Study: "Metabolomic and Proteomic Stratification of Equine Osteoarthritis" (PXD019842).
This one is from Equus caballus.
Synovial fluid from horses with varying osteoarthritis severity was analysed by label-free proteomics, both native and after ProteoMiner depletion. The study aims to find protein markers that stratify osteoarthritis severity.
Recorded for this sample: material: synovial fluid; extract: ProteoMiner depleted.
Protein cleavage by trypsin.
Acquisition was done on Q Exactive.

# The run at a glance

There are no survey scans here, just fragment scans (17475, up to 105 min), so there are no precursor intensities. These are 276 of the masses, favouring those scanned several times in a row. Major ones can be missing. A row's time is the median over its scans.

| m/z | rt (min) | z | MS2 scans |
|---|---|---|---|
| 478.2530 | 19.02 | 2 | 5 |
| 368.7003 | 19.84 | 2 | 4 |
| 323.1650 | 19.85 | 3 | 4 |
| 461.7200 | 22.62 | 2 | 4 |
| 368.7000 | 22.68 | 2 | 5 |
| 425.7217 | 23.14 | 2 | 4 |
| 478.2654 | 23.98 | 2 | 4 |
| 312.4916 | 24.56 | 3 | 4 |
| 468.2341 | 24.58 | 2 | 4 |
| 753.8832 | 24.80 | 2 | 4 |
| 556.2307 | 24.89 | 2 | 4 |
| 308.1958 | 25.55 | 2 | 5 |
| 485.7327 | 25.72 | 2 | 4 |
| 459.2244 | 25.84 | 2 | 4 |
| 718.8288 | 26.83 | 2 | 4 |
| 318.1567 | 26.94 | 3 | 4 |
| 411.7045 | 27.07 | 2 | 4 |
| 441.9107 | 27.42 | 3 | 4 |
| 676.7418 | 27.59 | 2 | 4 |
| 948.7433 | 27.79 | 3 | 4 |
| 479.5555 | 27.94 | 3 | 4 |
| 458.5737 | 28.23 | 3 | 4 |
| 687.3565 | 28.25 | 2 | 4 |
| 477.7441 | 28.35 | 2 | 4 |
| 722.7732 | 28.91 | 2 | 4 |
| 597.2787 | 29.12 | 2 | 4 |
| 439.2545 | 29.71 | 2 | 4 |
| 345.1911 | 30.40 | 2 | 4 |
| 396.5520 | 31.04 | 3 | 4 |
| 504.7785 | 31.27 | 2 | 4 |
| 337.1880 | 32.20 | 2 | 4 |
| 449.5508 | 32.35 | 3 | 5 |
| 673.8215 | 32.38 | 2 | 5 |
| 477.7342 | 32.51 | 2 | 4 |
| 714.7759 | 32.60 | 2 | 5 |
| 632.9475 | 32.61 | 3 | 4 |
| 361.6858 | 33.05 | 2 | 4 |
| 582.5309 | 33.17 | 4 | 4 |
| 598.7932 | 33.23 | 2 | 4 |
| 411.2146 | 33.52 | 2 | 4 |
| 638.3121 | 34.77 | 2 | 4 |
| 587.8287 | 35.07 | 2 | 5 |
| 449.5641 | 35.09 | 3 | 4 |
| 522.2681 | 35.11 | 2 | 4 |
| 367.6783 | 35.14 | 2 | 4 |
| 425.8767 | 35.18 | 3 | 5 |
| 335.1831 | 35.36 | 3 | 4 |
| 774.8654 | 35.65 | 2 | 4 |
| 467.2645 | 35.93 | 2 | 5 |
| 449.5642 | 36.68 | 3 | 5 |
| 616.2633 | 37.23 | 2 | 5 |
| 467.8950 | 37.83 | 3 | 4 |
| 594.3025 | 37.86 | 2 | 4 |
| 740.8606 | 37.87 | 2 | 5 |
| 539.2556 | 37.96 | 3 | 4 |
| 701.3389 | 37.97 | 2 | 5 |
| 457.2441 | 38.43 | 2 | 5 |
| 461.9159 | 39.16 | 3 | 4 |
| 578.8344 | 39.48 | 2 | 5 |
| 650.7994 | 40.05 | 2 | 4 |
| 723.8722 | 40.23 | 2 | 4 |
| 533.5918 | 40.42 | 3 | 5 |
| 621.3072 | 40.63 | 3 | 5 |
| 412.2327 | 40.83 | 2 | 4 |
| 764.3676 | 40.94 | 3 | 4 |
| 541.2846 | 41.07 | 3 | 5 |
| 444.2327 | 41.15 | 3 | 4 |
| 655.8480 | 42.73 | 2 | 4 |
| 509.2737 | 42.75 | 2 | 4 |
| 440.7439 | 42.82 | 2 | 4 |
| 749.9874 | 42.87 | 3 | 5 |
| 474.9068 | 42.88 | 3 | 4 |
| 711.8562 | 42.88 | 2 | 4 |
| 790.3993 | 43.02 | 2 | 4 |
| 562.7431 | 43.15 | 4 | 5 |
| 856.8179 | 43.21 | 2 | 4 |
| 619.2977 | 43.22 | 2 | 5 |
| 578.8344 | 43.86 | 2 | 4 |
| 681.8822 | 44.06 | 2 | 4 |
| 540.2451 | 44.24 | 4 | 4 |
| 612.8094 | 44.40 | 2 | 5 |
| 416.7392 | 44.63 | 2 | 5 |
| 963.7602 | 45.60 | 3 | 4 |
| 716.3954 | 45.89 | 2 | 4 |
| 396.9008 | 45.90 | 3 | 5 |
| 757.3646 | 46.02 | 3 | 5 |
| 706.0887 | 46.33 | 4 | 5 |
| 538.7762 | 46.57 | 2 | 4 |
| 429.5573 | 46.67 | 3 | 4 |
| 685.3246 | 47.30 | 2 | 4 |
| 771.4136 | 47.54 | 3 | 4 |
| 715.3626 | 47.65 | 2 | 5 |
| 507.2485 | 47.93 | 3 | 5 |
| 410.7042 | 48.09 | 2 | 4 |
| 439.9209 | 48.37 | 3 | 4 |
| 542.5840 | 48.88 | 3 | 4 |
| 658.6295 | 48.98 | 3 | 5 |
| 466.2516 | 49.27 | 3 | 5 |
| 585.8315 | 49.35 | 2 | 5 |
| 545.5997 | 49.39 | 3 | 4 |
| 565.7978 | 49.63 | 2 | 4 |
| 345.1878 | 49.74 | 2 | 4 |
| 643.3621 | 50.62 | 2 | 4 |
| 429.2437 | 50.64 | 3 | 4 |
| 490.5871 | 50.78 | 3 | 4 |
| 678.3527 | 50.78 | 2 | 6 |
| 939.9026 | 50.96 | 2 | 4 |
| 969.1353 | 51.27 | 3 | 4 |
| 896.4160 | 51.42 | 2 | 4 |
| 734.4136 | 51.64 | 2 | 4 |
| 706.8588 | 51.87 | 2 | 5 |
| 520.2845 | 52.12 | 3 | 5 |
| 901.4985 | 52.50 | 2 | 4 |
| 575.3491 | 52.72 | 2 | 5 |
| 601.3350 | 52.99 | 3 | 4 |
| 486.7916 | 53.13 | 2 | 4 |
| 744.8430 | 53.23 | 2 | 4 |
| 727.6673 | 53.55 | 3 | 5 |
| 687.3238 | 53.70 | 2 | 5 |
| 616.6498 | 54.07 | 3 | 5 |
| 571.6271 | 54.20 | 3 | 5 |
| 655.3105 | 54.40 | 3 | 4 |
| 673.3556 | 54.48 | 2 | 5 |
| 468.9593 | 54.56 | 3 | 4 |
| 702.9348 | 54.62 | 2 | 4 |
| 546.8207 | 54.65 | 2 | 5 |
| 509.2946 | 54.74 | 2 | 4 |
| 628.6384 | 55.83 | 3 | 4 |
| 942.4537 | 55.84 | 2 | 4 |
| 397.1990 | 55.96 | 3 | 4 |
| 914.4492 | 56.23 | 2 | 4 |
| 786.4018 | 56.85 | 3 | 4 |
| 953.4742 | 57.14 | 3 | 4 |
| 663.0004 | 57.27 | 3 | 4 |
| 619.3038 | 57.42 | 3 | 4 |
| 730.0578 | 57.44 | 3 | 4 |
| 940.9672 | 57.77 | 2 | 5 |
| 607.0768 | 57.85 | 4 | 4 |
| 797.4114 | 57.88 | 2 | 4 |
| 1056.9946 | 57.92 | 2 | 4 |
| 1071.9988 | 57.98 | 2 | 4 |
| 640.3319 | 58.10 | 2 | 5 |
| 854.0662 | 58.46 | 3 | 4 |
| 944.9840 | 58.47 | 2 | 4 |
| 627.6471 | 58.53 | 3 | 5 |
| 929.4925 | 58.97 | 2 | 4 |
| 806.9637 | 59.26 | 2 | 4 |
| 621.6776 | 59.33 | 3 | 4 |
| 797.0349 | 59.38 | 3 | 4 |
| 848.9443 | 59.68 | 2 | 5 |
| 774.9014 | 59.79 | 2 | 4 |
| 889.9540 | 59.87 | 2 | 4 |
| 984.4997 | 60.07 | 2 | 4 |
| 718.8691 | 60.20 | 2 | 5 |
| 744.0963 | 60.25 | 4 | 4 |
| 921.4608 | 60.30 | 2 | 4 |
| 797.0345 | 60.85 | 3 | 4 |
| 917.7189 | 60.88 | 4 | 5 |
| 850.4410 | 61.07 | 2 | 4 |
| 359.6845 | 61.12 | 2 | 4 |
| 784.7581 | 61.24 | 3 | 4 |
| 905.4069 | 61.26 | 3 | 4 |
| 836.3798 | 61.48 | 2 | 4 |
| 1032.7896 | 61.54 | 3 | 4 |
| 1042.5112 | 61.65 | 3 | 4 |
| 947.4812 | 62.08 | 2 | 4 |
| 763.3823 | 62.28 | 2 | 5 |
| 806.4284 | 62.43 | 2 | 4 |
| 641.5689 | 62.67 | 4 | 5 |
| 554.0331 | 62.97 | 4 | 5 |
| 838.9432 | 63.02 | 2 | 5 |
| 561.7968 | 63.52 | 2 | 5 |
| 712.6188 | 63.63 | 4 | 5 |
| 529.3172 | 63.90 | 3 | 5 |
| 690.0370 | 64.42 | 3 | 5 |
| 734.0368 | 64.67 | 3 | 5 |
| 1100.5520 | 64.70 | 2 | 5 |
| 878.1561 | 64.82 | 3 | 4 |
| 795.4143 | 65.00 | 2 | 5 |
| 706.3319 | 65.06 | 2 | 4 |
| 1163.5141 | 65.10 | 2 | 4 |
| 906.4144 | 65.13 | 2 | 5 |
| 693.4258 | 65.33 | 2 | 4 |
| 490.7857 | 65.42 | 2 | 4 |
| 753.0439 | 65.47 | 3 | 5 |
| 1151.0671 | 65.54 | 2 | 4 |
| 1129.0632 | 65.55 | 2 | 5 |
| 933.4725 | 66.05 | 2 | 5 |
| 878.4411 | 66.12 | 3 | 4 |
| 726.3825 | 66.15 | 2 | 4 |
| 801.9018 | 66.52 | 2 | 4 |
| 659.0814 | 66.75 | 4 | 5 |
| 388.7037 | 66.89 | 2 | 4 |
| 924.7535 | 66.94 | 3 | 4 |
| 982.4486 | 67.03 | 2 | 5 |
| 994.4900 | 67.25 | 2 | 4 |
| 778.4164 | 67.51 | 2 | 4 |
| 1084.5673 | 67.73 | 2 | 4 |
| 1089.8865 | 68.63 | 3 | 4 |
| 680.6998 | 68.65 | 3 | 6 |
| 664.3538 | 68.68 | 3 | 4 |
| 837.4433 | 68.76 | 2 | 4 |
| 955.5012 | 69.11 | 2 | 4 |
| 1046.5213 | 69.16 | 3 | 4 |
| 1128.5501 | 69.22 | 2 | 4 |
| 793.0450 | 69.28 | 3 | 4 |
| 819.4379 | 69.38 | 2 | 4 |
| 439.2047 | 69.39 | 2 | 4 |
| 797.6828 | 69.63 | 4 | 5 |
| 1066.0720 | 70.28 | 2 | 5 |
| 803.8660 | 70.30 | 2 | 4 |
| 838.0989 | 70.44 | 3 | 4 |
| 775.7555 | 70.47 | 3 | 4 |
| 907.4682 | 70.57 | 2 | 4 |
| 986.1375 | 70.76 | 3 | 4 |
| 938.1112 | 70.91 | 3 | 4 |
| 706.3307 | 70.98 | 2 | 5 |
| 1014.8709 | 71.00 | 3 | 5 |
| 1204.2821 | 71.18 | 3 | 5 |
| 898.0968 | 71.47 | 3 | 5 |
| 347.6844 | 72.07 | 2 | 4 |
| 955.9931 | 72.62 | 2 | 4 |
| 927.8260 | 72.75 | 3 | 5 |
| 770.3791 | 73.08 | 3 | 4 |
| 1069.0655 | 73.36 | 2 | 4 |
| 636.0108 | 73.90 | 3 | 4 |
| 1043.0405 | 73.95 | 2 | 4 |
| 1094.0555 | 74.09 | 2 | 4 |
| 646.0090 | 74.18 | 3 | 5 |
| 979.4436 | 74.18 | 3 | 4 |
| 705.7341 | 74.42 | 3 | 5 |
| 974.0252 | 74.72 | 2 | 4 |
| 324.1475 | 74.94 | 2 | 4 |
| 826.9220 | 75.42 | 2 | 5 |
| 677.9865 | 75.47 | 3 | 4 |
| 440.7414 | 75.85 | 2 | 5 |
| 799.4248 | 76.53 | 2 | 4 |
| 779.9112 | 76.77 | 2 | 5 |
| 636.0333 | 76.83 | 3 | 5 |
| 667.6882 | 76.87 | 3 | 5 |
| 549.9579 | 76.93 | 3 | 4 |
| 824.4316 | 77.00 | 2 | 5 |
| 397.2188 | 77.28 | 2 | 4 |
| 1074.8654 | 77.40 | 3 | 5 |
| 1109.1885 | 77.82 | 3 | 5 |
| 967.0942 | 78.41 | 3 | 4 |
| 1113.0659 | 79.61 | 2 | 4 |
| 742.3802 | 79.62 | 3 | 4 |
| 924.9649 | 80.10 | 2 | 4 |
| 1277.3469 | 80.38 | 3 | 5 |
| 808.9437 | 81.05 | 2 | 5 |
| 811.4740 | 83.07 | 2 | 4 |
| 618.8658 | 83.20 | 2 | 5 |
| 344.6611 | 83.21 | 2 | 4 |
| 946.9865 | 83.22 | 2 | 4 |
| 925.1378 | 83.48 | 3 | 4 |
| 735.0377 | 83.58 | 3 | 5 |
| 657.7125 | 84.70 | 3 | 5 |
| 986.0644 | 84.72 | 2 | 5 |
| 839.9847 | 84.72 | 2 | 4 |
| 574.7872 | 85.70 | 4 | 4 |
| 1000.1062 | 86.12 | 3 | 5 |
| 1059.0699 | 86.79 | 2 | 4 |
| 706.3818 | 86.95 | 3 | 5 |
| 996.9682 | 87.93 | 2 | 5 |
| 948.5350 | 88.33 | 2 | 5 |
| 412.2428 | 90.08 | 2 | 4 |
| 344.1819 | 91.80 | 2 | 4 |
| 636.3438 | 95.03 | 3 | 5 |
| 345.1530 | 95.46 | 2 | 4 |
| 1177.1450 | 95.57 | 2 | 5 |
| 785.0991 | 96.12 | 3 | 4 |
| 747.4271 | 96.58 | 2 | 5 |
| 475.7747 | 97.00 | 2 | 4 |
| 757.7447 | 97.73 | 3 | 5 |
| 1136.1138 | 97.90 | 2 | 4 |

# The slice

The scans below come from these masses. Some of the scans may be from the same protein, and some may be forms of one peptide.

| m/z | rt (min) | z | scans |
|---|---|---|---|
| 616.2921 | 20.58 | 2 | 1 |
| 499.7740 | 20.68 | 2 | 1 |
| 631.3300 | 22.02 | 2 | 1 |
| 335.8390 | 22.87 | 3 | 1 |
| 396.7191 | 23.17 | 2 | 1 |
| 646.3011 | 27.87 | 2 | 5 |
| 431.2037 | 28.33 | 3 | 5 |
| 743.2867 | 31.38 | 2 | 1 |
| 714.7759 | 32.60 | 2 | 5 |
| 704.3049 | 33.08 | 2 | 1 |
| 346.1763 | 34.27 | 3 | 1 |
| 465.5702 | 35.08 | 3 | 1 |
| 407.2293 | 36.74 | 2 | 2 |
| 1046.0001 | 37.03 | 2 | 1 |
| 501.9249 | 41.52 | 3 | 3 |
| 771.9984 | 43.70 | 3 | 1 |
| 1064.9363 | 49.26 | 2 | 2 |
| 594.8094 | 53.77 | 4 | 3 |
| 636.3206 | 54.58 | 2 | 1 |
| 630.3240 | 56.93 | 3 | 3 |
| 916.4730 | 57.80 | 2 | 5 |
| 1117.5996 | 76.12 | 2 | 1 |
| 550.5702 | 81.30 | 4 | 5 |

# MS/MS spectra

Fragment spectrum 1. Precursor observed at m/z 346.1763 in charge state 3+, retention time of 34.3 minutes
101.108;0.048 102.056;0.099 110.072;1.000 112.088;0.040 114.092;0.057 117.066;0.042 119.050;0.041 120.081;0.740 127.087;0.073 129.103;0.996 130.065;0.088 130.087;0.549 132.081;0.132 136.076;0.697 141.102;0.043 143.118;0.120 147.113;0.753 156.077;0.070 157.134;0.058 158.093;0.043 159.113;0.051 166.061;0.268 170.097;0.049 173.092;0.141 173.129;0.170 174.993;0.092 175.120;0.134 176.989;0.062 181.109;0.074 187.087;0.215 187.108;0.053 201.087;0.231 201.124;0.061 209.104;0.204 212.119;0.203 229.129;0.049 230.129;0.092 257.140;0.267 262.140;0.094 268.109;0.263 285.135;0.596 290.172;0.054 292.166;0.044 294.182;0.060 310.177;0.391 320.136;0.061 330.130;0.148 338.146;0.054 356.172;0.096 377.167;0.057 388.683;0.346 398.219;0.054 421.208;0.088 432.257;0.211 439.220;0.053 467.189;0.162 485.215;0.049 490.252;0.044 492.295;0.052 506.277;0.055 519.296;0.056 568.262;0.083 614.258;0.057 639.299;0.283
Ion assignments: {"y(1) +K": 147.113, "y(2) +Y": 310.177, "y(3) +E": 439.220, "y(4) +E": 568.262, "y(5) +A": 639.299, "y(6)^2+ +H": 388.683, "b(3) +LFH": 398.219, "y(1)-H2O": 129.103, "y(1)-NH3": 130.087, "y(2)-H2O": 292.166, "y(3)-H2O": 421.208, "internal-AE-CO": 173.092, "internal-HA-CO": 181.109, "internal-AE": 201.087, "internal-HA": 209.104, "internal-FH-CO": 257.140, "internal-FH": 285.135, "internal-HAE-H2O": 320.136, "internal-AEE": 330.130, "internal-HAE": 338.146, "internal-FHA": 356.172, "internal-HAEE": 467.189, "internal-FHAE": 485.215, "K immonium": 101.108, "E immonium": 102.056, "H immonium": 110.072, "F immonium": 120.081, "Y immonium": 136.076}
Putative peptide: LFHAEEYK
How sure: 99%
Alternative assignments: n/a
Protein: Albumin (ALB, P35747)

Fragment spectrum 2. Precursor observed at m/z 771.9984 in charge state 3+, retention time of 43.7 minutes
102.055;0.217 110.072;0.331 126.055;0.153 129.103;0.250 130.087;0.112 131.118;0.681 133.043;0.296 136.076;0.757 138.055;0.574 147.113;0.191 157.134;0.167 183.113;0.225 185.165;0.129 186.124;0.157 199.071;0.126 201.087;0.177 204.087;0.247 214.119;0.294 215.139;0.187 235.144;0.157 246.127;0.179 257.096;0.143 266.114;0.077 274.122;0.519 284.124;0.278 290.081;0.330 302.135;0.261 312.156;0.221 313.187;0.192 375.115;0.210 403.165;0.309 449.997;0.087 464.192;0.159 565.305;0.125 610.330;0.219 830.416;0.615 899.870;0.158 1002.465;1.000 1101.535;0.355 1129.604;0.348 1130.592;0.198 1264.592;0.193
Ion assignments: {"y(1) +K": 147.113, "y(5)": 610.330, "y(7) +GY": 830.416, "y(9) +GD": 1002.465, "y(10) +V": 1101.535, "y(11) +Y": 1264.592, "y(16)^2+": 899.870, "b(2) +LC[Carbamidomethyl]": 274.122, "b(3) +E": 403.165, "y(1)-H2O": 129.103, "y(1)-NH3": 130.087, "y(2)-H2O": 186.124, "a(2)": 246.127, "internal-GSDD": 375.115, "E immonium": 102.055, "C(cam) immonium": 133.043, "Y immonium": 136.076}
Putative peptide: LC[Carbamidomethyl]EIGSDDC[Carbamidomethyl]YVGDGYSYRGK
How sure: 90%
Alternative assignments: n/a
Protein: Factor VII-activating protease (HABP2, A0A5F5PJC3)

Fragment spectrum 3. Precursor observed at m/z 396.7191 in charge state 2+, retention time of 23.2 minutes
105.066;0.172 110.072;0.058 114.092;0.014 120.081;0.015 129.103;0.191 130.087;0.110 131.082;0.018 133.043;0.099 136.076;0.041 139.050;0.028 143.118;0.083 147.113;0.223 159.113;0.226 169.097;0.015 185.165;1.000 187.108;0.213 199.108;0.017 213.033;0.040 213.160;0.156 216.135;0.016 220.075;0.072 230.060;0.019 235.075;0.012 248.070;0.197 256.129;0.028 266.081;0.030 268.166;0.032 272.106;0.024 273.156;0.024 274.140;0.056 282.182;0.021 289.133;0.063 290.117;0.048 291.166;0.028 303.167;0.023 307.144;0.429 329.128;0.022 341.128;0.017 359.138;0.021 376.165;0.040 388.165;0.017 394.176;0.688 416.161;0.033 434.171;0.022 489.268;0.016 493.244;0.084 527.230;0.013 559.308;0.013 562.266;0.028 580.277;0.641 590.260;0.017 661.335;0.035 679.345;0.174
Ion assignments: {"y(1) +K": 147.113, "y(2) +C[Carbamidomethyl]": 307.144, "y(3) +S": 394.176, "y(4) +V": 493.244, "y(5) +S": 580.277, "y(6) +V": 679.345, "b(2) +IV": 213.160, "y(1)-H2O": 129.103, "y(1)-NH3": 130.087, "y(2)-H2O": 289.133, "y(2)-NH3": 290.117, "y(3)-H2O": 376.165, "y(5)-H2O": 562.266, "y(6)-H2O": 661.335, "b(3)-H2O": 282.182, "a(2)": 185.165, "internal-VS-CO": 159.113, "internal-VS-H2O": 169.097, "internal-VS": 187.108, "internal-SC[Carbamidomethyl]-CO": 220.075, "internal-SC[Carbamidomethyl]-H2O": 230.060, "internal-SC[Carbamidomethyl]": 248.070, "internal-SVS-H2O": 256.129, "internal-SVS": 274.140, "internal-SVSC[Carbamidomethyl]": 434.171, "C(cam) immonium": 133.043}
Putative peptide: IVSVSC[Carbamidomethyl]K
How sure: 99%
Alternative assignments: n/a
Protein: Fetuin B (FETUB, F6RRV1)

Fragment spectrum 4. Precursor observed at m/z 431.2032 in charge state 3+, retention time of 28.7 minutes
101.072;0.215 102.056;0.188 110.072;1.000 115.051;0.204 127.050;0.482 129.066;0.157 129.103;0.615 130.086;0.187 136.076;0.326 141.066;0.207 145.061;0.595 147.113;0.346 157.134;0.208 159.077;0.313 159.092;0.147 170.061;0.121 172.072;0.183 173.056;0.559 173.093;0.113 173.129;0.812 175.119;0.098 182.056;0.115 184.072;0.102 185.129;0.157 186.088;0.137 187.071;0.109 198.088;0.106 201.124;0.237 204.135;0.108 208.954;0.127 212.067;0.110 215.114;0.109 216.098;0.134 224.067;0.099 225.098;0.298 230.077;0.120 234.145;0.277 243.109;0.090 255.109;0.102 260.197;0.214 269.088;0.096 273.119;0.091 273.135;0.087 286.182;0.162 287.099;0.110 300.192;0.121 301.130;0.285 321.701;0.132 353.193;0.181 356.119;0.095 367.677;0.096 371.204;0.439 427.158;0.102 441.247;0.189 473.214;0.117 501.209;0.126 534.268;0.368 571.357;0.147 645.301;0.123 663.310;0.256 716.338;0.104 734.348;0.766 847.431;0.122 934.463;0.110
Ion assignments: {"y(1) +K": 147.113, "y(2) +S": 234.145, "y(3) +H": 371.204, "y(4) +Y": 534.268, "y(5) +E": 663.310, "y(6) +A": 734.348, "y(6)^2+": 367.677, "y(7) +L": 847.431, "y(8) +S": 934.463, "b(2) +DG": 173.056, "b(3) +G": 230.077, "b(4) +G": 287.099, "y(1)-H2O": 129.103, "y(1)-NH3": 130.086, "y(3)-H2O": 353.193, "y(5)-H2O": 645.301, "y(6)-H2O": 716.338, "b(3)-H2O": 212.067, "b(4)-H2O": 269.088, "b(6)-H2O": 427.158, "a(2)": 145.061, "internal-GA-CO": 101.072, "internal-GG": 115.051, "internal-GA": 129.066, "internal-AS-H2O": 141.066, "internal-LA-CO": 157.134, "internal-AS": 159.077, "internal-GGG": 172.072, "internal-SL-CO": 173.129, "internal-LA": 185.129, "internal-GGA": 186.088, "internal-GAS-H2O": 198.088, "internal-SL": 201.124, "internal-GAS": 216.098, "internal-HS": 225.098, "internal-GGGA": 243.109, "internal-GGAS": 273.119, "internal-YH-CO": 273.135, "internal-YH": 301.130, "internal-AEYH": 501.209, "E immonium": 102.056, "H immonium": 110.072, "Y immonium": 136.076}
Putative peptide: DGGGASLAEYHSK
How sure: 99%
Alternative assignments: n/a
Protein: Apolipoprotein A-I (APOA1, A0A9L0RR06)

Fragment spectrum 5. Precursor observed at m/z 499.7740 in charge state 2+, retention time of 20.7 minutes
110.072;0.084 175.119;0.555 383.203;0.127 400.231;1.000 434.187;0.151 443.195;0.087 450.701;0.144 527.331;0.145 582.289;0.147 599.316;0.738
Ion assignments: no ion series assigned
Putative peptide: no confident match

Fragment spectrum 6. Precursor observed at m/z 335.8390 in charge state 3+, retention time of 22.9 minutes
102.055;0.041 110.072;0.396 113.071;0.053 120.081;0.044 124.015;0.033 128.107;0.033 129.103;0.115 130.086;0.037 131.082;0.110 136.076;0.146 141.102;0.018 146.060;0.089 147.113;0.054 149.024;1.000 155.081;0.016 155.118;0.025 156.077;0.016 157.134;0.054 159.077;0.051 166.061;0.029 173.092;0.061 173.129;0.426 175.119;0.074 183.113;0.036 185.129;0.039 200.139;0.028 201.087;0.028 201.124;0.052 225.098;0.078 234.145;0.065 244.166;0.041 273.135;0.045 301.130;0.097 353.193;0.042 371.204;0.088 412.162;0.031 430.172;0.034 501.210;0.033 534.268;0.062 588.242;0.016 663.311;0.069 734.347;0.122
Ion assignments: {"y(1) +R": 175.119, "y(4) +DFP": 534.268, "y(5) +E": 663.311, "b(6)": 734.347, "E immonium": 102.055, "F immonium": 120.081}
Putative peptide: KVDEDFPR
How sure: 80%
Alternative assignments: n/a
Protein: Zinc finger CCHC domain-containing protein 7 (ZCCHC7, F7BVX6), if the peptide is right

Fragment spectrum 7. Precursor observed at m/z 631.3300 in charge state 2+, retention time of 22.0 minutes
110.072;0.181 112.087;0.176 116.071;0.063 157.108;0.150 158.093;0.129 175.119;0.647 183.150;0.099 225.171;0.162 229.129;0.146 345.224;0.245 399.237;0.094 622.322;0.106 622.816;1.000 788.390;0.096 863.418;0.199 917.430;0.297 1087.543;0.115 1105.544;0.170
Ion assignments: {"y(1) +R": 175.119, "y(3) +VA": 345.224, "y(8)": 863.418, "y(10) +LE": 1105.544, "b(3) +RLE": 399.237, "b(7)": 788.390, "b(8) +E": 917.430, "b(10) +VA": 1087.543, "y(1)-H2O": 157.108, "y(1)-NH3": 158.093, "y(2)-NH3": 229.129, "p-H2O^2+": 622.322, "p-NH3^2+": 622.816, "R-NH3 immonium": 112.087}
Putative peptide: RLESSSQEVAR
How sure: 99%
Alternative assignments: n/a
Protein: Myocilin (MYOC, F6QKR7)

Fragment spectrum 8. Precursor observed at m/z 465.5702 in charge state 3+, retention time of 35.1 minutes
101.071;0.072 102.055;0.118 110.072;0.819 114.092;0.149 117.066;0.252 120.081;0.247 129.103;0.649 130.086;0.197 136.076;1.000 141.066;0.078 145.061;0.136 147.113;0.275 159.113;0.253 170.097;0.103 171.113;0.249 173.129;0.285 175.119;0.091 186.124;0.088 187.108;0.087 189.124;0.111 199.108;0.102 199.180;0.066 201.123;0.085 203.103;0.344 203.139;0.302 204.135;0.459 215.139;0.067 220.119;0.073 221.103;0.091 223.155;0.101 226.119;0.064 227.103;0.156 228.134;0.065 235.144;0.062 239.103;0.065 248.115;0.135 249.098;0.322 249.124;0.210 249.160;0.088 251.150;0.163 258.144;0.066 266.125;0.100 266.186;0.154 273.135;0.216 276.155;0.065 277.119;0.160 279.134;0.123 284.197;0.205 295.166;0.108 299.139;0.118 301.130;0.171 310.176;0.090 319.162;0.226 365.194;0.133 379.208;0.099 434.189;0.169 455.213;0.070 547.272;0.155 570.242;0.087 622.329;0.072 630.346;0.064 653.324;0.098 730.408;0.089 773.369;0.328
Ion assignments: {"y(1) +K": 147.113, "y(2) +G": 204.135, "y(3) +D": 319.162, "y(4) +D": 434.189, "y(5) +L": 547.272, "y(7) +PE": 773.369, "b(2) +GS": 145.061, "b(6)": 622.329, "y(1)-H2O": 129.103, "y(1)-NH3": 130.086, "y(2)-H2O": 186.124, "y(2)-NH3": 187.108, "b(3)-H2O": 226.119, "a(2)": 117.066, "internal-VQH": 365.194, "internal-QHL": 379.208, "internal-PELD": 455.213, "internal-PELDD": 570.242, "Q immonium": 101.071, "E immonium": 102.055, "H immonium": 110.072}
Putative peptide: GSVQHLPELDDGK
How sure: 99%
Alternative assignments: n/a
Protein: Fetuin B (FETUB, F6RRV1)

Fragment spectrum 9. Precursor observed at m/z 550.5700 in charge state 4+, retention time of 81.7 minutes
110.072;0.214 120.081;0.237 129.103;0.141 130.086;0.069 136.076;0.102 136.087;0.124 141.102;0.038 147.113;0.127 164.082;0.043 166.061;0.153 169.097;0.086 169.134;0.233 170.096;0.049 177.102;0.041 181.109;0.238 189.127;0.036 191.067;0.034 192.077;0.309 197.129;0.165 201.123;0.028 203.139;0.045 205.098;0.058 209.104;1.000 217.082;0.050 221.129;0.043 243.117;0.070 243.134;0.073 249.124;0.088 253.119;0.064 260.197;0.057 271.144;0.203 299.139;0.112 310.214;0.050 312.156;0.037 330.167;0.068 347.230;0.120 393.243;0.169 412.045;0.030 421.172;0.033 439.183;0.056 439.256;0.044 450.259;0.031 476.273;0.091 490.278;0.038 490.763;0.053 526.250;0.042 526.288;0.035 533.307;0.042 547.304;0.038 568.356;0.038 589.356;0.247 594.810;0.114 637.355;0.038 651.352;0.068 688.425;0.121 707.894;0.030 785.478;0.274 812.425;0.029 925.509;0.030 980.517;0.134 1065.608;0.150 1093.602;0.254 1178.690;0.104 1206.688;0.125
Ion assignments: {"y(1) +K": 147.113, "y(2) +L": 260.197, "y(3) +S": 347.230, "y(4) +E": 476.273, "y(5) +L": 589.356, "y(6) +V": 688.425, "y(7) +P": 785.478, "y(7)^2+": 393.243, "b(2) +AH": 209.104, "b(5) +PAL": 490.278, "b(11)^2+": 594.810, "b(12)^2+ +L": 651.352, "b(13)^2+ +L": 707.894, "y(1)-H2O": 129.103, "y(1)-NH3": 130.086, "a(2)": 181.109, "internal-PA-CO": 141.102, "internal-PA": 169.097, "internal-PV-CO": 169.134, "internal-PV": 197.129, "internal-SL": 201.123, "internal-ES": 217.082, "internal-LE": 243.134, "internal-LPV": 310.214, "internal-LES-H2O": 312.156, "internal-LES": 330.167, "internal-PVLE": 439.256, "internal-PALED": 526.250, "internal-PVLES": 526.288, "H immonium": 110.072}
Putative peptide: AHPALEDLRQGLLPVLESLK
How sure: 99%
Alternative assignments: n/a
Protein: Apolipoprotein A-I (APOA1, A0A9L0RR06)

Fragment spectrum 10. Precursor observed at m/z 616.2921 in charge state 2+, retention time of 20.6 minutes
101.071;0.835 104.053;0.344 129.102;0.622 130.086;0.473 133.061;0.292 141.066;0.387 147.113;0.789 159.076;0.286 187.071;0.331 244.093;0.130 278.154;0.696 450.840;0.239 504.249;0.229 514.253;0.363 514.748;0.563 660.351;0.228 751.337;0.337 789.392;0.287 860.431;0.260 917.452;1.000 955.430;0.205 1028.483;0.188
Ion assignments: {"y(1) +K": 147.113, "y(2) +M": 278.154, "y(4) +PE": 504.249, "y(5) +R": 660.351, "y(6) +E": 789.392, "y(7) +A": 860.431, "y(8) +G": 917.452, "b(2) +AD": 187.071, "y(1)-H2O": 129.102, "y(1)-NH3": 130.086, "y(9)-NH3": 1028.483, "y(9)-H2O^2+": 514.253, "y(9)-NH3^2+": 514.748, "a(2)": 159.076, "internal-DQ": 244.093, "Q immonium": 101.071, "M immonium": 104.053}
Putative peptide: ADQGAERPEMK
How sure: 99%
Alternative assignments: n/a
Protein: Complement factor I (CFI, A0A9L0RE17)

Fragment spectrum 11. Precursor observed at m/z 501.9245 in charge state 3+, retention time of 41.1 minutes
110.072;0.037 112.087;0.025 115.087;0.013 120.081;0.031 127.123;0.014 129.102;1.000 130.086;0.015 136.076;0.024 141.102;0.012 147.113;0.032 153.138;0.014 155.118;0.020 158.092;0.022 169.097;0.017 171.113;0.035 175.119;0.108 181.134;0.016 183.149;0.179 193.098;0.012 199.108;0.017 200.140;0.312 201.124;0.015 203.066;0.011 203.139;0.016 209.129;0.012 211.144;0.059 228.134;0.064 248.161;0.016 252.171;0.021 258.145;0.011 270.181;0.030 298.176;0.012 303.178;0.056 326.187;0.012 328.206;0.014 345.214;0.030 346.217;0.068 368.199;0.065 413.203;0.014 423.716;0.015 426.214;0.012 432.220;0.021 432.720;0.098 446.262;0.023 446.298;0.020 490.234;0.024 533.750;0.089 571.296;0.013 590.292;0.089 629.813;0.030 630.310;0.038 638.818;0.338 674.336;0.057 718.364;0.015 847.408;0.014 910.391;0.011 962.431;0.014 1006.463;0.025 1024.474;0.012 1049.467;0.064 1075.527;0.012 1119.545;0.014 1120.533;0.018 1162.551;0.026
Ion assignments: {"y(1) +R": 175.119, "y(3) +GA": 303.178, "y(4) +E": 432.220, "y(6)^2+ +FR": 368.199, "y(7)^2+ +E": 432.720, "y(8)^2+ +D": 490.234, "y(9)^2+ +S": 533.750, "y(10)^2+ +L": 590.292, "y(11)^2+ +P": 638.818, "y(11)^3+": 426.214, "y(12)^2+ +A": 674.336, "b(2) +[Carbamidomethyl]-VA": 228.134, "b(11)^2+": 629.813, "y(1)-NH3": 158.092, "y(5)-NH3": 571.296, "y(6)-NH3": 718.364, "y(7)-NH3": 847.408, "y(7)-H2O^2+": 423.716, "y(8)-NH3": 962.431, "y(9)-NH3": 1049.467, "y(10)-NH3": 1162.551, "y(11)-NH3^2+": 630.310, "a(1)": 129.102, "a(2)": 200.140, "internal-AP-CO": 141.102, "internal-AP": 169.097, "internal-PL-CO": 183.149, "internal-LS": 201.124, "internal-SD": 203.066, "internal-PL": 211.144, "internal-PLS": 298.176, "internal-PLSD": 413.203, "R-NH3 immonium": 112.087, "F immonium": 120.081}
Putative peptide: [Carbamidomethyl]-VAPLSDEFREGAR
How sure: 90%
Alternative assignments: n/a
Protein: Apolipoprotein A-I (APOA1, A0A3Q2KK07)

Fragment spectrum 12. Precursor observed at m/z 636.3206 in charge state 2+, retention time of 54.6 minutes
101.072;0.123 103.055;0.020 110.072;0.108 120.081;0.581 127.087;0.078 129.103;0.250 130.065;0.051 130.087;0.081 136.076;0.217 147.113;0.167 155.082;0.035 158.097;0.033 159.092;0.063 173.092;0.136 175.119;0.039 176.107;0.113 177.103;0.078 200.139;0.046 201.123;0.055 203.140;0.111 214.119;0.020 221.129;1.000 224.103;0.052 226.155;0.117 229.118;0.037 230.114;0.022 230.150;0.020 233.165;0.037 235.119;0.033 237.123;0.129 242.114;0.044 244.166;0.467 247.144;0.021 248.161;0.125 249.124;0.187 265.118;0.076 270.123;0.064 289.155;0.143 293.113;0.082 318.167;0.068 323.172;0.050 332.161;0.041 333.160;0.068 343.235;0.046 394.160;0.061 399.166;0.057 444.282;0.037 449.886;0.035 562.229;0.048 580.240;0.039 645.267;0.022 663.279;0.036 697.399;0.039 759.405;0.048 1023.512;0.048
Ion assignments: {"y(1) +K": 147.113, "y(2) +P": 244.166, "y(3) +V": 343.235, "y(4) +T": 444.282, "y(6) +EW": 759.405, "y(8) +TY": 1023.512, "b(2) +TF": 249.124, "y(1)-H2O": 129.103, "y(1)-NH3": 130.087, "y(2)-H2O": 226.155, "b(3)-H2O": 332.161, "a(2)": 221.129, "internal-TV": 201.123, "internal-TY-CO": 237.123, "internal-TY": 265.118, "internal-YE": 293.113, "internal-TYE": 394.160, "internal-TYEW": 580.240, "F immonium": 120.081, "Y immonium": 136.076, "W immonium": 159.092}
Putative peptide: TFTYEWTVPK
How sure: 99%
Alternative assignments: n/a
Protein: Ceruloplasmin (CP, F6PQ46)

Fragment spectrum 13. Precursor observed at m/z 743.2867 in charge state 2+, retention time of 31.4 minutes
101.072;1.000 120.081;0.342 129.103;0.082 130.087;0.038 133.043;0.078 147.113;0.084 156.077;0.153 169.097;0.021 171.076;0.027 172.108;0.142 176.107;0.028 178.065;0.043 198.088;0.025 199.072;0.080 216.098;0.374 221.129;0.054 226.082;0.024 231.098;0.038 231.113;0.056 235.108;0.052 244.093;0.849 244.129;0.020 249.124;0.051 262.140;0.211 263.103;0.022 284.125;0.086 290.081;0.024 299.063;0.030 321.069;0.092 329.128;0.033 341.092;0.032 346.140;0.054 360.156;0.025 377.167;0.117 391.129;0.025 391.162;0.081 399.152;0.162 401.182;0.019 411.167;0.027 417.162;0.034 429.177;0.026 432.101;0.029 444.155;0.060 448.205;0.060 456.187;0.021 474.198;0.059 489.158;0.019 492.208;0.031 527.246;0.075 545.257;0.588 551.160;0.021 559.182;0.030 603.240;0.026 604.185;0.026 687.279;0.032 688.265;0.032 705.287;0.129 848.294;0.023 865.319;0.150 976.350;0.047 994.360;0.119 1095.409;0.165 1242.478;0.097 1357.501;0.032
Ion assignments: {"y(1) +K": 147.113, "y(2) +D": 262.140, "y(3) +D": 377.167, "y(4) +A": 448.205, "y(5) +P": 545.257, "y(6) +C[Carbamidomethyl]": 705.287, "y(7) +C[Carbamidomethyl]": 865.319, "y(8) +E": 994.360, "y(9) +T": 1095.409, "y(10) +F": 1242.478, "y(11) +D": 1357.501, "b(2) +[Carbamidomethyl]-AD": 244.093, "b(3) +F": 391.162, "b(4) +T": 492.208, "y(1)-H2O": 129.103, "y(1)-NH3": 130.087, "y(2)-H2O": 244.129, "y(5)-H2O": 527.246, "y(6)-H2O": 687.279, "y(6)-NH3": 688.265, "y(7)-NH3": 848.294, "y(8)-H2O": 976.350, "b(2)-H2O": 226.082, "b(4)-H2O": 474.198, "b(5)-H2O": 603.240, "a(1)": 101.072, "a(2)": 216.098, "internal-PA": 169.097, "internal-FT-CO": 221.129, "internal-TE": 231.098, "internal-FT-H2O": 231.113, "internal-DF-CO": 235.108, "internal-FT": 249.124, "internal-DF": 263.103, "internal-PAD": 284.125, "internal-EC[Carbamidomethyl]": 290.081, "internal-C[Carbamidomethyl]C[Carbamidomethyl]": 321.069, "internal-C[Carbamidomethyl]PA": 329.128, "internal-TEC[Carbamidomethyl]": 391.129, "internal-PADD": 399.152, "internal-C[Carbamidomethyl]PAD": 444.155, "internal-C[Carbamidomethyl]C[Carbamidomethyl]PA": 489.158, "internal-TEC[Carbamidomethyl]C[Carbamidomethyl]": 551.160, "F immonium": 120.081, "C(cam) immonium": 133.043}
Putative peptide: [Carbamidomethyl]-ADFTEC[Carbamidomethyl]C[Carbamidomethyl]PADDK
How sure: 90%
Alternative assignments: n/a
Protein: Albumin (ALB, P35747)

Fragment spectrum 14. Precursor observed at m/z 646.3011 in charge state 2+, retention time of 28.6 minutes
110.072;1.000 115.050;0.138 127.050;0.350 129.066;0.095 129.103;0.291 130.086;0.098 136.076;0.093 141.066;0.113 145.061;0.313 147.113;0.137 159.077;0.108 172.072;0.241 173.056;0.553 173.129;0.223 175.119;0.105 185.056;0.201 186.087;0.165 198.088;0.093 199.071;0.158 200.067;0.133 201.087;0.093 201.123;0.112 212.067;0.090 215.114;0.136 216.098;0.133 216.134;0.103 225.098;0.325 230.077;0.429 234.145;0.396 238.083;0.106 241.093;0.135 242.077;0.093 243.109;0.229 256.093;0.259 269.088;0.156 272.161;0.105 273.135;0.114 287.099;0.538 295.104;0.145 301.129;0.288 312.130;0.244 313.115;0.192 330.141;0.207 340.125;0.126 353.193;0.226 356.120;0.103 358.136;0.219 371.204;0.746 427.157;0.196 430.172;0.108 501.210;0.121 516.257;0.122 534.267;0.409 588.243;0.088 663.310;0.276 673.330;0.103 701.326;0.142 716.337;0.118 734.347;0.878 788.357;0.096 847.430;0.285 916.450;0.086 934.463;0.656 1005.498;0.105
Same neutral mass as scan 4, in a different charge state and at about the same time. The peaks in common include scan 4's y(1), y(2), y(3), y(4), y(5), y(6), y(7) and y(8).
Ion assignments: {"y(1) +K": 147.113, "y(2) +S": 234.145, "y(3) +H": 371.204, "y(4) +Y": 534.267, "y(5) +E": 663.310, "y(6) +A": 734.347, "y(7) +L": 847.430, "y(8) +S": 934.463, "y(9) +A": 1005.498, "b(2) +DG": 173.056, "b(3) +G": 230.077, "b(4) +G": 287.099, "b(5) +A": 358.136, "y(1)-H2O": 129.103, "y(1)-NH3": 130.086, "y(2)-H2O": 216.134, "y(3)-H2O": 353.193, "y(4)-H2O": 516.257, "y(6)-H2O": 716.337, "y(8)-H2O": 916.450, "b(3)-H2O": 212.067, "b(4)-H2O": 269.088, "b(5)-H2O": 340.125, "b(6)-H2O": 427.157, "a(2)": 145.061, "a(5)": 330.141, "internal-GG": 115.050, "internal-GA": 129.066, "internal-AS-H2O": 141.066, "internal-AS": 159.077, "internal-GGG": 172.072, "internal-SL-CO": 173.129, "internal-GGA": 186.087, "internal-GAS-H2O": 198.088, "internal-AE": 201.087, "internal-SL": 201.123, "internal-GAS": 216.098, "internal-HS": 225.098, "internal-GGGA": 243.109, "internal-ASL": 272.161, "internal-YH-CO": 273.135, "internal-YH": 301.129, "internal-EYH": 430.172, "internal-AEYH": 501.210, "H immonium": 110.072, "Y immonium": 136.076}
Putative peptide: DGGGASLAEYHSK
How sure: 99%
Alternative assignments: n/a
Protein: Apolipoprotein A-I (APOA1, A0A9L0RR06)

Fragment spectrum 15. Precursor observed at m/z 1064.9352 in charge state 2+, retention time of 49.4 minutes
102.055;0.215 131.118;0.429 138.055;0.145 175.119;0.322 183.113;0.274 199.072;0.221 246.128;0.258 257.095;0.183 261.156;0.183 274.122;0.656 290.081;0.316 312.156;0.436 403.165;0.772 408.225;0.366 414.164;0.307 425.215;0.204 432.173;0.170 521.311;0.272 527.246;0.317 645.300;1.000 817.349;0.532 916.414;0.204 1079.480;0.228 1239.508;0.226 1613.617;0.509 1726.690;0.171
Against scan 2, the neutral mass is about 185.12 Da lighter. Recurring here: scan 2's b(2) and b(3). Shifted by that mass: scan 2's y(5) to 425.215 (y(3) here), y(7) to 645.300 (y(5) here), y(9) to 817.349 (y(7) here), y(10) to 916.414 (y(8) here), y(11) to 1079.480 (y(9) here).
Ion assignments: {"y(1) +R": 175.119, "y(3) +SY": 425.215, "y(5) +GY": 645.300, "y(7) +GD": 817.349, "y(8) +V": 916.414, "y(9) +Y": 1079.480, "y(10) +C[Carbamidomethyl]": 1239.508, "y(14)": 1613.617, "y(15) +I": 1726.690, "b(2) +LC[Carbamidomethyl]": 274.122, "b(3) +E": 403.165, "a(2)": 246.128, "internal-C[Carbamidomethyl]E": 290.081, "internal-YSY": 414.164, "E immonium": 102.055}
Putative peptide: LC[Carbamidomethyl]EIGSDDC[Carbamidomethyl]YVGDGYSYR
How sure: 99%
Alternative assignments: n/a
Protein: Factor VII-activating protease (HABP2, A0A5F5PJC3)

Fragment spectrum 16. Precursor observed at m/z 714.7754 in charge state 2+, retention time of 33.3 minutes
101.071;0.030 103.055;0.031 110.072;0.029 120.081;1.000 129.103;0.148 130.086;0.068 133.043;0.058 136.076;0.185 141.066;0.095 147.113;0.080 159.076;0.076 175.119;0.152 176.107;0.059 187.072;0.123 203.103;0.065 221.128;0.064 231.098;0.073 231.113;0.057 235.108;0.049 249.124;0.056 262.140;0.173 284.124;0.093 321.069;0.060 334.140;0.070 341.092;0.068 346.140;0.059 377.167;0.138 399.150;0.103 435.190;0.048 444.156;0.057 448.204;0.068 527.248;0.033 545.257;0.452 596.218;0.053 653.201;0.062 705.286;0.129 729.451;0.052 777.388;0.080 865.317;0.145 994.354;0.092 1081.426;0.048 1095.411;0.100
Against scan 13, this peptide measures about 57.02 Da lighter. The peaks in common include scan 13's y(2), y(3), y(4), y(5), y(6), y(7), y(8) and y(9). Moved by the same mass: scan 13's b(2) to 187.072, b(3) to 334.140, b(4) to 435.190.
Ion assignments: {"y(1) +K": 147.113, "y(2) +D": 262.140, "y(3) +D": 377.167, "y(4) +A": 448.204, "y(5) +P": 545.257, "y(6) +C[Carbamidomethyl]": 705.286, "y(7) +C[Carbamidomethyl]": 865.317, "y(8) +E": 994.354, "y(9) +T": 1095.411, "b(2) +AD": 187.072, "b(3) +F": 334.140, "b(4) +T": 435.190, "y(1)-H2O": 129.103, "y(1)-NH3": 130.086, "y(5)-H2O": 527.248, "a(2)": 159.076, "internal-TE-CO": 203.103, "internal-FT-CO": 221.128, "internal-TE": 231.098, "internal-FT-H2O": 231.113, "internal-FT": 249.124, "internal-PAD": 284.124, "internal-C[Carbamidomethyl]C[Carbamidomethyl]": 321.069, "internal-PADD": 399.150, "internal-C[Carbamidomethyl]PAD": 444.156, "F immonium": 120.081, "C(cam) immonium": 133.043}
Putative peptide: ADFTEC[Carbamidomethyl]C[Carbamidomethyl]PADDK
How sure: 99%
Alternative assignments: n/a
Protein: Albumin (ALB, P35747)

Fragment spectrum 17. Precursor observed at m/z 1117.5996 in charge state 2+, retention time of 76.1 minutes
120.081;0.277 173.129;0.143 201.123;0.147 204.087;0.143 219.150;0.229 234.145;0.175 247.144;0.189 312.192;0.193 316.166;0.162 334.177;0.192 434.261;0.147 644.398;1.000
Ion assignments: {"y(2) +SK": 234.145, "y(4) +TV": 434.261, "y(6) +PL": 644.398, "b(2) +VF": 247.144, "b(3) +S": 334.177, "b(3)-H2O": 316.166, "a(2)": 219.150, "internal-SL-CO": 173.129, "internal-SL": 201.123, "internal-PLT": 312.192, "F immonium": 120.081}
Putative peptide: VFSLEADLSGITEEVPLTVSK
How sure: 90%
Alternative assignments: n/a
Protein: Serpin domain-containing protein (A0A9L0RRV2)

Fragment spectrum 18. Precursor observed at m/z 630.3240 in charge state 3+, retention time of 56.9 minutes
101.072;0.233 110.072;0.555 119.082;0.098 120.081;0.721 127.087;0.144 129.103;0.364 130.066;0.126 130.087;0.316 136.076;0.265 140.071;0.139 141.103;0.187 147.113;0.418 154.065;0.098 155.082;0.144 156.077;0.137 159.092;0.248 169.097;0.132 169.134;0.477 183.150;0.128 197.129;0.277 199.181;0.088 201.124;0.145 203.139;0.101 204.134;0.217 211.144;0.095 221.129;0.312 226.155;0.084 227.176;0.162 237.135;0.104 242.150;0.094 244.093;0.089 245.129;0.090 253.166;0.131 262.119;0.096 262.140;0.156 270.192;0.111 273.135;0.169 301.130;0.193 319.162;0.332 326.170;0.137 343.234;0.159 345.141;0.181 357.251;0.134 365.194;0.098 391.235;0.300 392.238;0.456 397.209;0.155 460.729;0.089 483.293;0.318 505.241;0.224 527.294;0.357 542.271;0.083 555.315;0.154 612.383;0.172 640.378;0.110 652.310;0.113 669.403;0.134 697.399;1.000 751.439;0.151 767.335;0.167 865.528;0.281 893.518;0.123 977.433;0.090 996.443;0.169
Ion assignments: {"y(1) +K": 147.113, "y(2) +D[Carbamidomethyl]": 319.162, "y(3) +W": 505.241, "y(4) +F": 652.310, "y(5) +D": 767.335, "y(7) +TQ": 996.443, "b(2) +LR": 270.192, "b(4) +EQ": 527.294, "b(5) +L": 640.378, "b(6) +G": 697.399, "b(8) +PV": 893.518, "y(1)-H2O": 129.103, "y(1)-NH3": 130.087, "b(2)-NH3": 253.166, "b(2)-NH3^2+": 127.087, "a(5)": 612.383, "a(6)": 669.403, "a(8)": 865.528, "internal-TQD": 345.141, "Q immonium": 101.072, "F immonium": 120.081, "W immonium": 159.092}
Putative peptide: LREQLGPVTQDFWD[Carbamidomethyl]K
How sure: 75%
Alternative assignments: n/a
Protein: Apolipoprotein A-I (APOA1, A0A9L0RR06), if the peptide is right

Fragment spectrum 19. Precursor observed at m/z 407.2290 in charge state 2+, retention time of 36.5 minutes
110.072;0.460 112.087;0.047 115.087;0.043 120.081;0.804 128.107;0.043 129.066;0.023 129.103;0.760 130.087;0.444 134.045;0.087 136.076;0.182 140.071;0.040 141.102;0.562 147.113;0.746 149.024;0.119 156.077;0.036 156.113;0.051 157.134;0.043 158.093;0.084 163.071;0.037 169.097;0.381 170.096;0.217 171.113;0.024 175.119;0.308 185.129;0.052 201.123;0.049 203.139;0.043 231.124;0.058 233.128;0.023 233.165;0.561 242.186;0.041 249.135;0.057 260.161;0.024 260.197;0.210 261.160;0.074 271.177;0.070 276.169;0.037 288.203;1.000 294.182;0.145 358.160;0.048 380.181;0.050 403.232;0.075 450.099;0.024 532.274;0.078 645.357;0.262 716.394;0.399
Ion assignments: {"y(1) +R": 175.119, "y(2) +L": 288.203, "y(3) +D": 403.232, "y(4) +E": 532.274, "y(5) +L": 645.357, "y(6) +A": 716.394, "b(2) +PA": 169.097, "y(1)-NH3": 158.093, "y(2)-NH3": 271.177, "a(2)": 141.102, "internal-LED": 358.160, "R-NH3 immonium": 112.087}
Putative peptide: PALEDLR
How sure: 99%
Alternative assignments: n/a
Protein: Apolipoprotein A-I (APOA1, A0A9L0RR06)

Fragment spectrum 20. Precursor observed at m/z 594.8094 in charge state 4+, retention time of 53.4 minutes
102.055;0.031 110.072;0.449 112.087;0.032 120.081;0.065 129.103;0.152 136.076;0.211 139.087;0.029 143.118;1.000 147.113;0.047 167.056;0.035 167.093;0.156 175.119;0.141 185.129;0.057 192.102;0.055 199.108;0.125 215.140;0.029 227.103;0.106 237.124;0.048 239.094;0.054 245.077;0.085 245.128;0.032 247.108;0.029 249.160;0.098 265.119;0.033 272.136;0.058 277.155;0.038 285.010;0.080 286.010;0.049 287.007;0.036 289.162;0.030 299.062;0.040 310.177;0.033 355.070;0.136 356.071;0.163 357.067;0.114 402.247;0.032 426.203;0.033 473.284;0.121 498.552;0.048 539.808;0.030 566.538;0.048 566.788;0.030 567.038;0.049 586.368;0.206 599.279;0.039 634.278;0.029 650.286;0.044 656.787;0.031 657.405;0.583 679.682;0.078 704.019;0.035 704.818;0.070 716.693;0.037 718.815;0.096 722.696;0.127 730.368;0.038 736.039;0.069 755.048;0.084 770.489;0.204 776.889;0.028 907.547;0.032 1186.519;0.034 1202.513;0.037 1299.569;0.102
Ion assignments: no ion series assigned
Putative peptide: unknown

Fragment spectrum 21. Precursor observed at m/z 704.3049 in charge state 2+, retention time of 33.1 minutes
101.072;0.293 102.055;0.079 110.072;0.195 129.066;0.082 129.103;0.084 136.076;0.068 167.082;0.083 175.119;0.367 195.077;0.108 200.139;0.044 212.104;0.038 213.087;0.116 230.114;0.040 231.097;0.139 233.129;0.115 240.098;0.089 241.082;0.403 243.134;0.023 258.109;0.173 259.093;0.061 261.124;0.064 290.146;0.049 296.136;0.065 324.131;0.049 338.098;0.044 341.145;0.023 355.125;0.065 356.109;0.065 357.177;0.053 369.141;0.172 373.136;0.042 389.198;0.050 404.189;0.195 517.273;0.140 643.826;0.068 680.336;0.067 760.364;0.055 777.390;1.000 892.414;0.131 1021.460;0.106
Ion assignments: {"y(1) +R": 175.119, "y(2) +D": 290.146, "y(3) +N": 404.189, "y(4) +L": 517.273, "y(5) +Y": 680.336, "y(6) +P": 777.390, "y(6)^2+": 389.198, "y(7) +D": 892.414, "y(8) +E": 1021.460, "b(2) +EE": 259.093, "y(6)-NH3": 760.364, "b(2)-H2O": 241.082, "b(3)-H2O": 369.141, "a(1)": 102.055, "a(2)": 231.097, "internal-DP": 213.087, "internal-EQ-CO": 230.114, "internal-PY-CO": 233.129, "internal-EQ-H2O": 240.098, "internal-EQ": 258.109, "internal-PY": 261.124, "internal-QED-H2O": 355.125, "internal-QED": 373.136, "Q immonium": 101.072, "Y immonium": 136.076}
Putative peptide: EEQEDPYLNDR
How sure: 99%
Alternative assignments: n/a
Protein: Fibulin-1 (FBLN1, A0A3Q2GXX5)

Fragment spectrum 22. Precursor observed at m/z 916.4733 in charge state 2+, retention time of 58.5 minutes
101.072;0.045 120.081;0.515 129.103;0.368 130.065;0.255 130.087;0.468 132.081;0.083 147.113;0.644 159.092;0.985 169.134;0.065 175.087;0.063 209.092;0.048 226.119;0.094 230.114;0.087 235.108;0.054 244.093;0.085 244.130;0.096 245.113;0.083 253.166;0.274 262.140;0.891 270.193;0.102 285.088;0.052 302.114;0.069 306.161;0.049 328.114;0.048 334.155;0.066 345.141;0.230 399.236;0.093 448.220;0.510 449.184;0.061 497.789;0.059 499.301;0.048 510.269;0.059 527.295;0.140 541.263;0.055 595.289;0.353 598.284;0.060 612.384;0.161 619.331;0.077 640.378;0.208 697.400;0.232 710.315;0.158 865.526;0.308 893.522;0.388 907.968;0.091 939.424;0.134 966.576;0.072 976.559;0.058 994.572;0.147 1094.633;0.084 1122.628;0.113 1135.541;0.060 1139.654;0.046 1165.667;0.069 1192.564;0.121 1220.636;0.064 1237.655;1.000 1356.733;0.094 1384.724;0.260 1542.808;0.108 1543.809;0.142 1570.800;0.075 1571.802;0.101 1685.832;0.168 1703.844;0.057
Ion assignments: {"y(1) +K": 147.113, "y(2) +D": 262.140, "y(3) +W": 448.220, "y(4) +F": 595.289, "y(5) +D": 710.315, "y(7) +TQ": 939.424, "y(9) +PV": 1135.541, "y(10) +G": 1192.564, "b(2) +LR": 270.193, "b(3) +E": 399.236, "b(4) +Q": 527.295, "b(5) +L": 640.378, "b(6) +G": 697.400, "b(8) +PV": 893.522, "b(9) +T": 994.572, "b(9)^2+": 497.789, "b(10) +Q": 1122.628, "b(11) +D": 1237.655, "b(11)^2+": 619.331, "b(12) +F": 1384.724, "b(13) +W": 1570.800, "b(14) +D": 1685.832, "y(1)-H2O": 129.103, "y(1)-NH3": 130.087, "y(2)-H2O": 244.130, "y(2)-NH3": 245.113, "b(2)-NH3": 253.166, "b(4)-NH3": 510.269, "b(9)-H2O": 976.559, "b(11)-NH3": 1220.636, "a(4)": 499.301, "a(5)": 612.384, "a(8)": 865.526, "a(9)": 966.576, "a(10)": 1094.633, "a(12)": 1356.733, "a(13)": 1542.808, "internal-TQ": 230.114, "internal-QD": 244.093, "internal-WD": 302.114, "internal-FW-CO": 306.161, "internal-FW": 334.155, "internal-TQD": 345.141, "internal-DFW": 449.184, "internal-PVTQD": 541.263, "Q immonium": 101.072, "F immonium": 120.081, "W immonium": 159.092, "a(13) iso1": 1543.809, "b(13) iso1": 1571.802}
Putative peptide: LREQLGPVTQDFWDK
How sure: 99%
Alternative assignments: n/a
Protein: Apolipoprotein A-I (APOA1, A0A9L0RR06)

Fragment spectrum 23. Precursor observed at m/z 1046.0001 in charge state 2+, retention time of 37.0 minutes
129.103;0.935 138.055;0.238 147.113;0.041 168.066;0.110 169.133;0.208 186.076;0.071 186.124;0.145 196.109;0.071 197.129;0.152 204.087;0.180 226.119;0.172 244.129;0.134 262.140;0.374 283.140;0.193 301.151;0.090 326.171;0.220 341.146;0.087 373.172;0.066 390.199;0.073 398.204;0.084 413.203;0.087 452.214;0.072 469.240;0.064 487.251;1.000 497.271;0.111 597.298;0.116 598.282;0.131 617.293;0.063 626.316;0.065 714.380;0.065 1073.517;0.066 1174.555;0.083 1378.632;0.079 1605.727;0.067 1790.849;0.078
Ion assignments: {"y(1) +K": 147.113, "y(2) +N[Deamidated]": 262.140, "y(3) +Q": 390.199, "y(4) +P": 487.251, "y(6) +VQ": 714.380, "y(9) +TEE": 1073.517, "y(10) +T": 1174.555, "y(16)": 1790.849, "b(3) +DGK": 301.151, "b(4) +P": 398.204, "b(5) +V": 497.271, "b(6) +E": 626.316, "y(1)-H2O": 129.103, "y(2)-H2O": 244.129, "y(3)-NH3": 373.172, "y(4)-H2O": 469.240, "y(5)-NH3": 598.282, "b(3)-H2O": 283.140, "internal-PV-CO": 169.133, "internal-GK": 186.124, "internal-PV": 197.129, "internal-QP": 226.119, "internal-PVE": 326.171, "internal-PQN[Deamidated]": 341.146, "internal-PVES": 413.203, "internal-PVESGF": 617.293}
Putative peptide: DGKPVESGFTTEEVQPQN[Deamidated]K
How sure: 80%
Alternative assignments: DGKPVESGFTTEEVQPQ[Deamidated]NK, 15%
Protein: Ig mu chain C region (IGHM, A0A3Q2H908)

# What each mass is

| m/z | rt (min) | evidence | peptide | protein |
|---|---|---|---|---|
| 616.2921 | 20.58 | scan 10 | ADQGAERPEMK | CFI |
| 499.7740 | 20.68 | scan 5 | unassigned | - |
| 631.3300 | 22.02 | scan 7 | RLESSSQEVAR | MYOC |
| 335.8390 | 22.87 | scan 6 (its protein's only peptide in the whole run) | KVDEDFPR (uncertain) | ZCCHC7, if the peptide is right (rests on one peptide) |
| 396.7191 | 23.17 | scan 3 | IVSVSC[Carbamidomethyl]K | FETUB |
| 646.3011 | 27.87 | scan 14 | DGGGASLAEYHSK | APOA1 |
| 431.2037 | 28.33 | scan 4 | DGGGASLAEYHSK | APOA1 |
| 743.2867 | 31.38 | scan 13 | [Carbamidomethyl]-ADFTEC[Carbamidomethyl]C[Carbamidomethyl]PADDK | ALB |
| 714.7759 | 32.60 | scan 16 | ADFTEC[Carbamidomethyl]C[Carbamidomethyl]PADDK | ALB |
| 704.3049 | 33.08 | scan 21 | EEQEDPYLNDR | FBLN1 |
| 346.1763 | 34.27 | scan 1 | LFHAEEYK | ALB |
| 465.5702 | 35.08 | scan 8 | GSVQHLPELDDGK | FETUB |
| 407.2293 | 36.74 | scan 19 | PALEDLR | APOA1 |
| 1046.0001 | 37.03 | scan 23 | DGKPVESGFTTEEVQPQN[Deamidated]K (site uncertain) | IGHM |
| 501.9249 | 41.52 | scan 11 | [Carbamidomethyl]-VAPLSDEFREGAR | APOA1 |
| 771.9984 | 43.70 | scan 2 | LC[Carbamidomethyl]EIGSDDC[Carbamidomethyl]YVGDGYSYRGK | HABP2 |
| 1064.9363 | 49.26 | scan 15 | LC[Carbamidomethyl]EIGSDDC[Carbamidomethyl]YVGDGYSYR | HABP2 |
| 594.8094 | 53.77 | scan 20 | unassigned | - |
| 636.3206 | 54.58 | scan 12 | TFTYEWTVPK | Ceruloplasmin (F6PQ46) |
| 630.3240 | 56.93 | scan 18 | LREQLGPVTQDFWD[Carbamidomethyl]K (uncertain) | APOA1, if the peptide is right |
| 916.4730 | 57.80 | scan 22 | LREQLGPVTQDFWDK | APOA1 |
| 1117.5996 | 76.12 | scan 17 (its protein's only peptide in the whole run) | VFSLEADLSGITEEVPLTVSK | Serpin domain-containing protein (A0A9L0RRV2) (rests on one peptide) |
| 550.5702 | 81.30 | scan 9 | AHPALEDLRQGLLPVLESLK | APOA1 |

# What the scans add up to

- Scans 1, 13 and 16: 2 peptides of Albumin (ALB, P35747). These scans cover residues 178-197 of its 607 residues.
- Scans 2 and 15: 2 peptides of Factor VII-activating protease (HABP2, A0A5F5PJC3). These scans cover residues 145-164 of its 519 residues.
- Scans 3 and 8: 2 peptides of Fetuin B (FETUB, F6RRV1). These scans cover residues 255-261 and 288-300 of its 371 residues.
- Scans 4, 9, 14, 19 and 22: 4 peptides of Apolipoprotein A-I (APOA1, A0A9L0RR06). These scans cover residues 83-97, 191-203 and 215-234 of its 251 residues. Scan 18 may belong here too.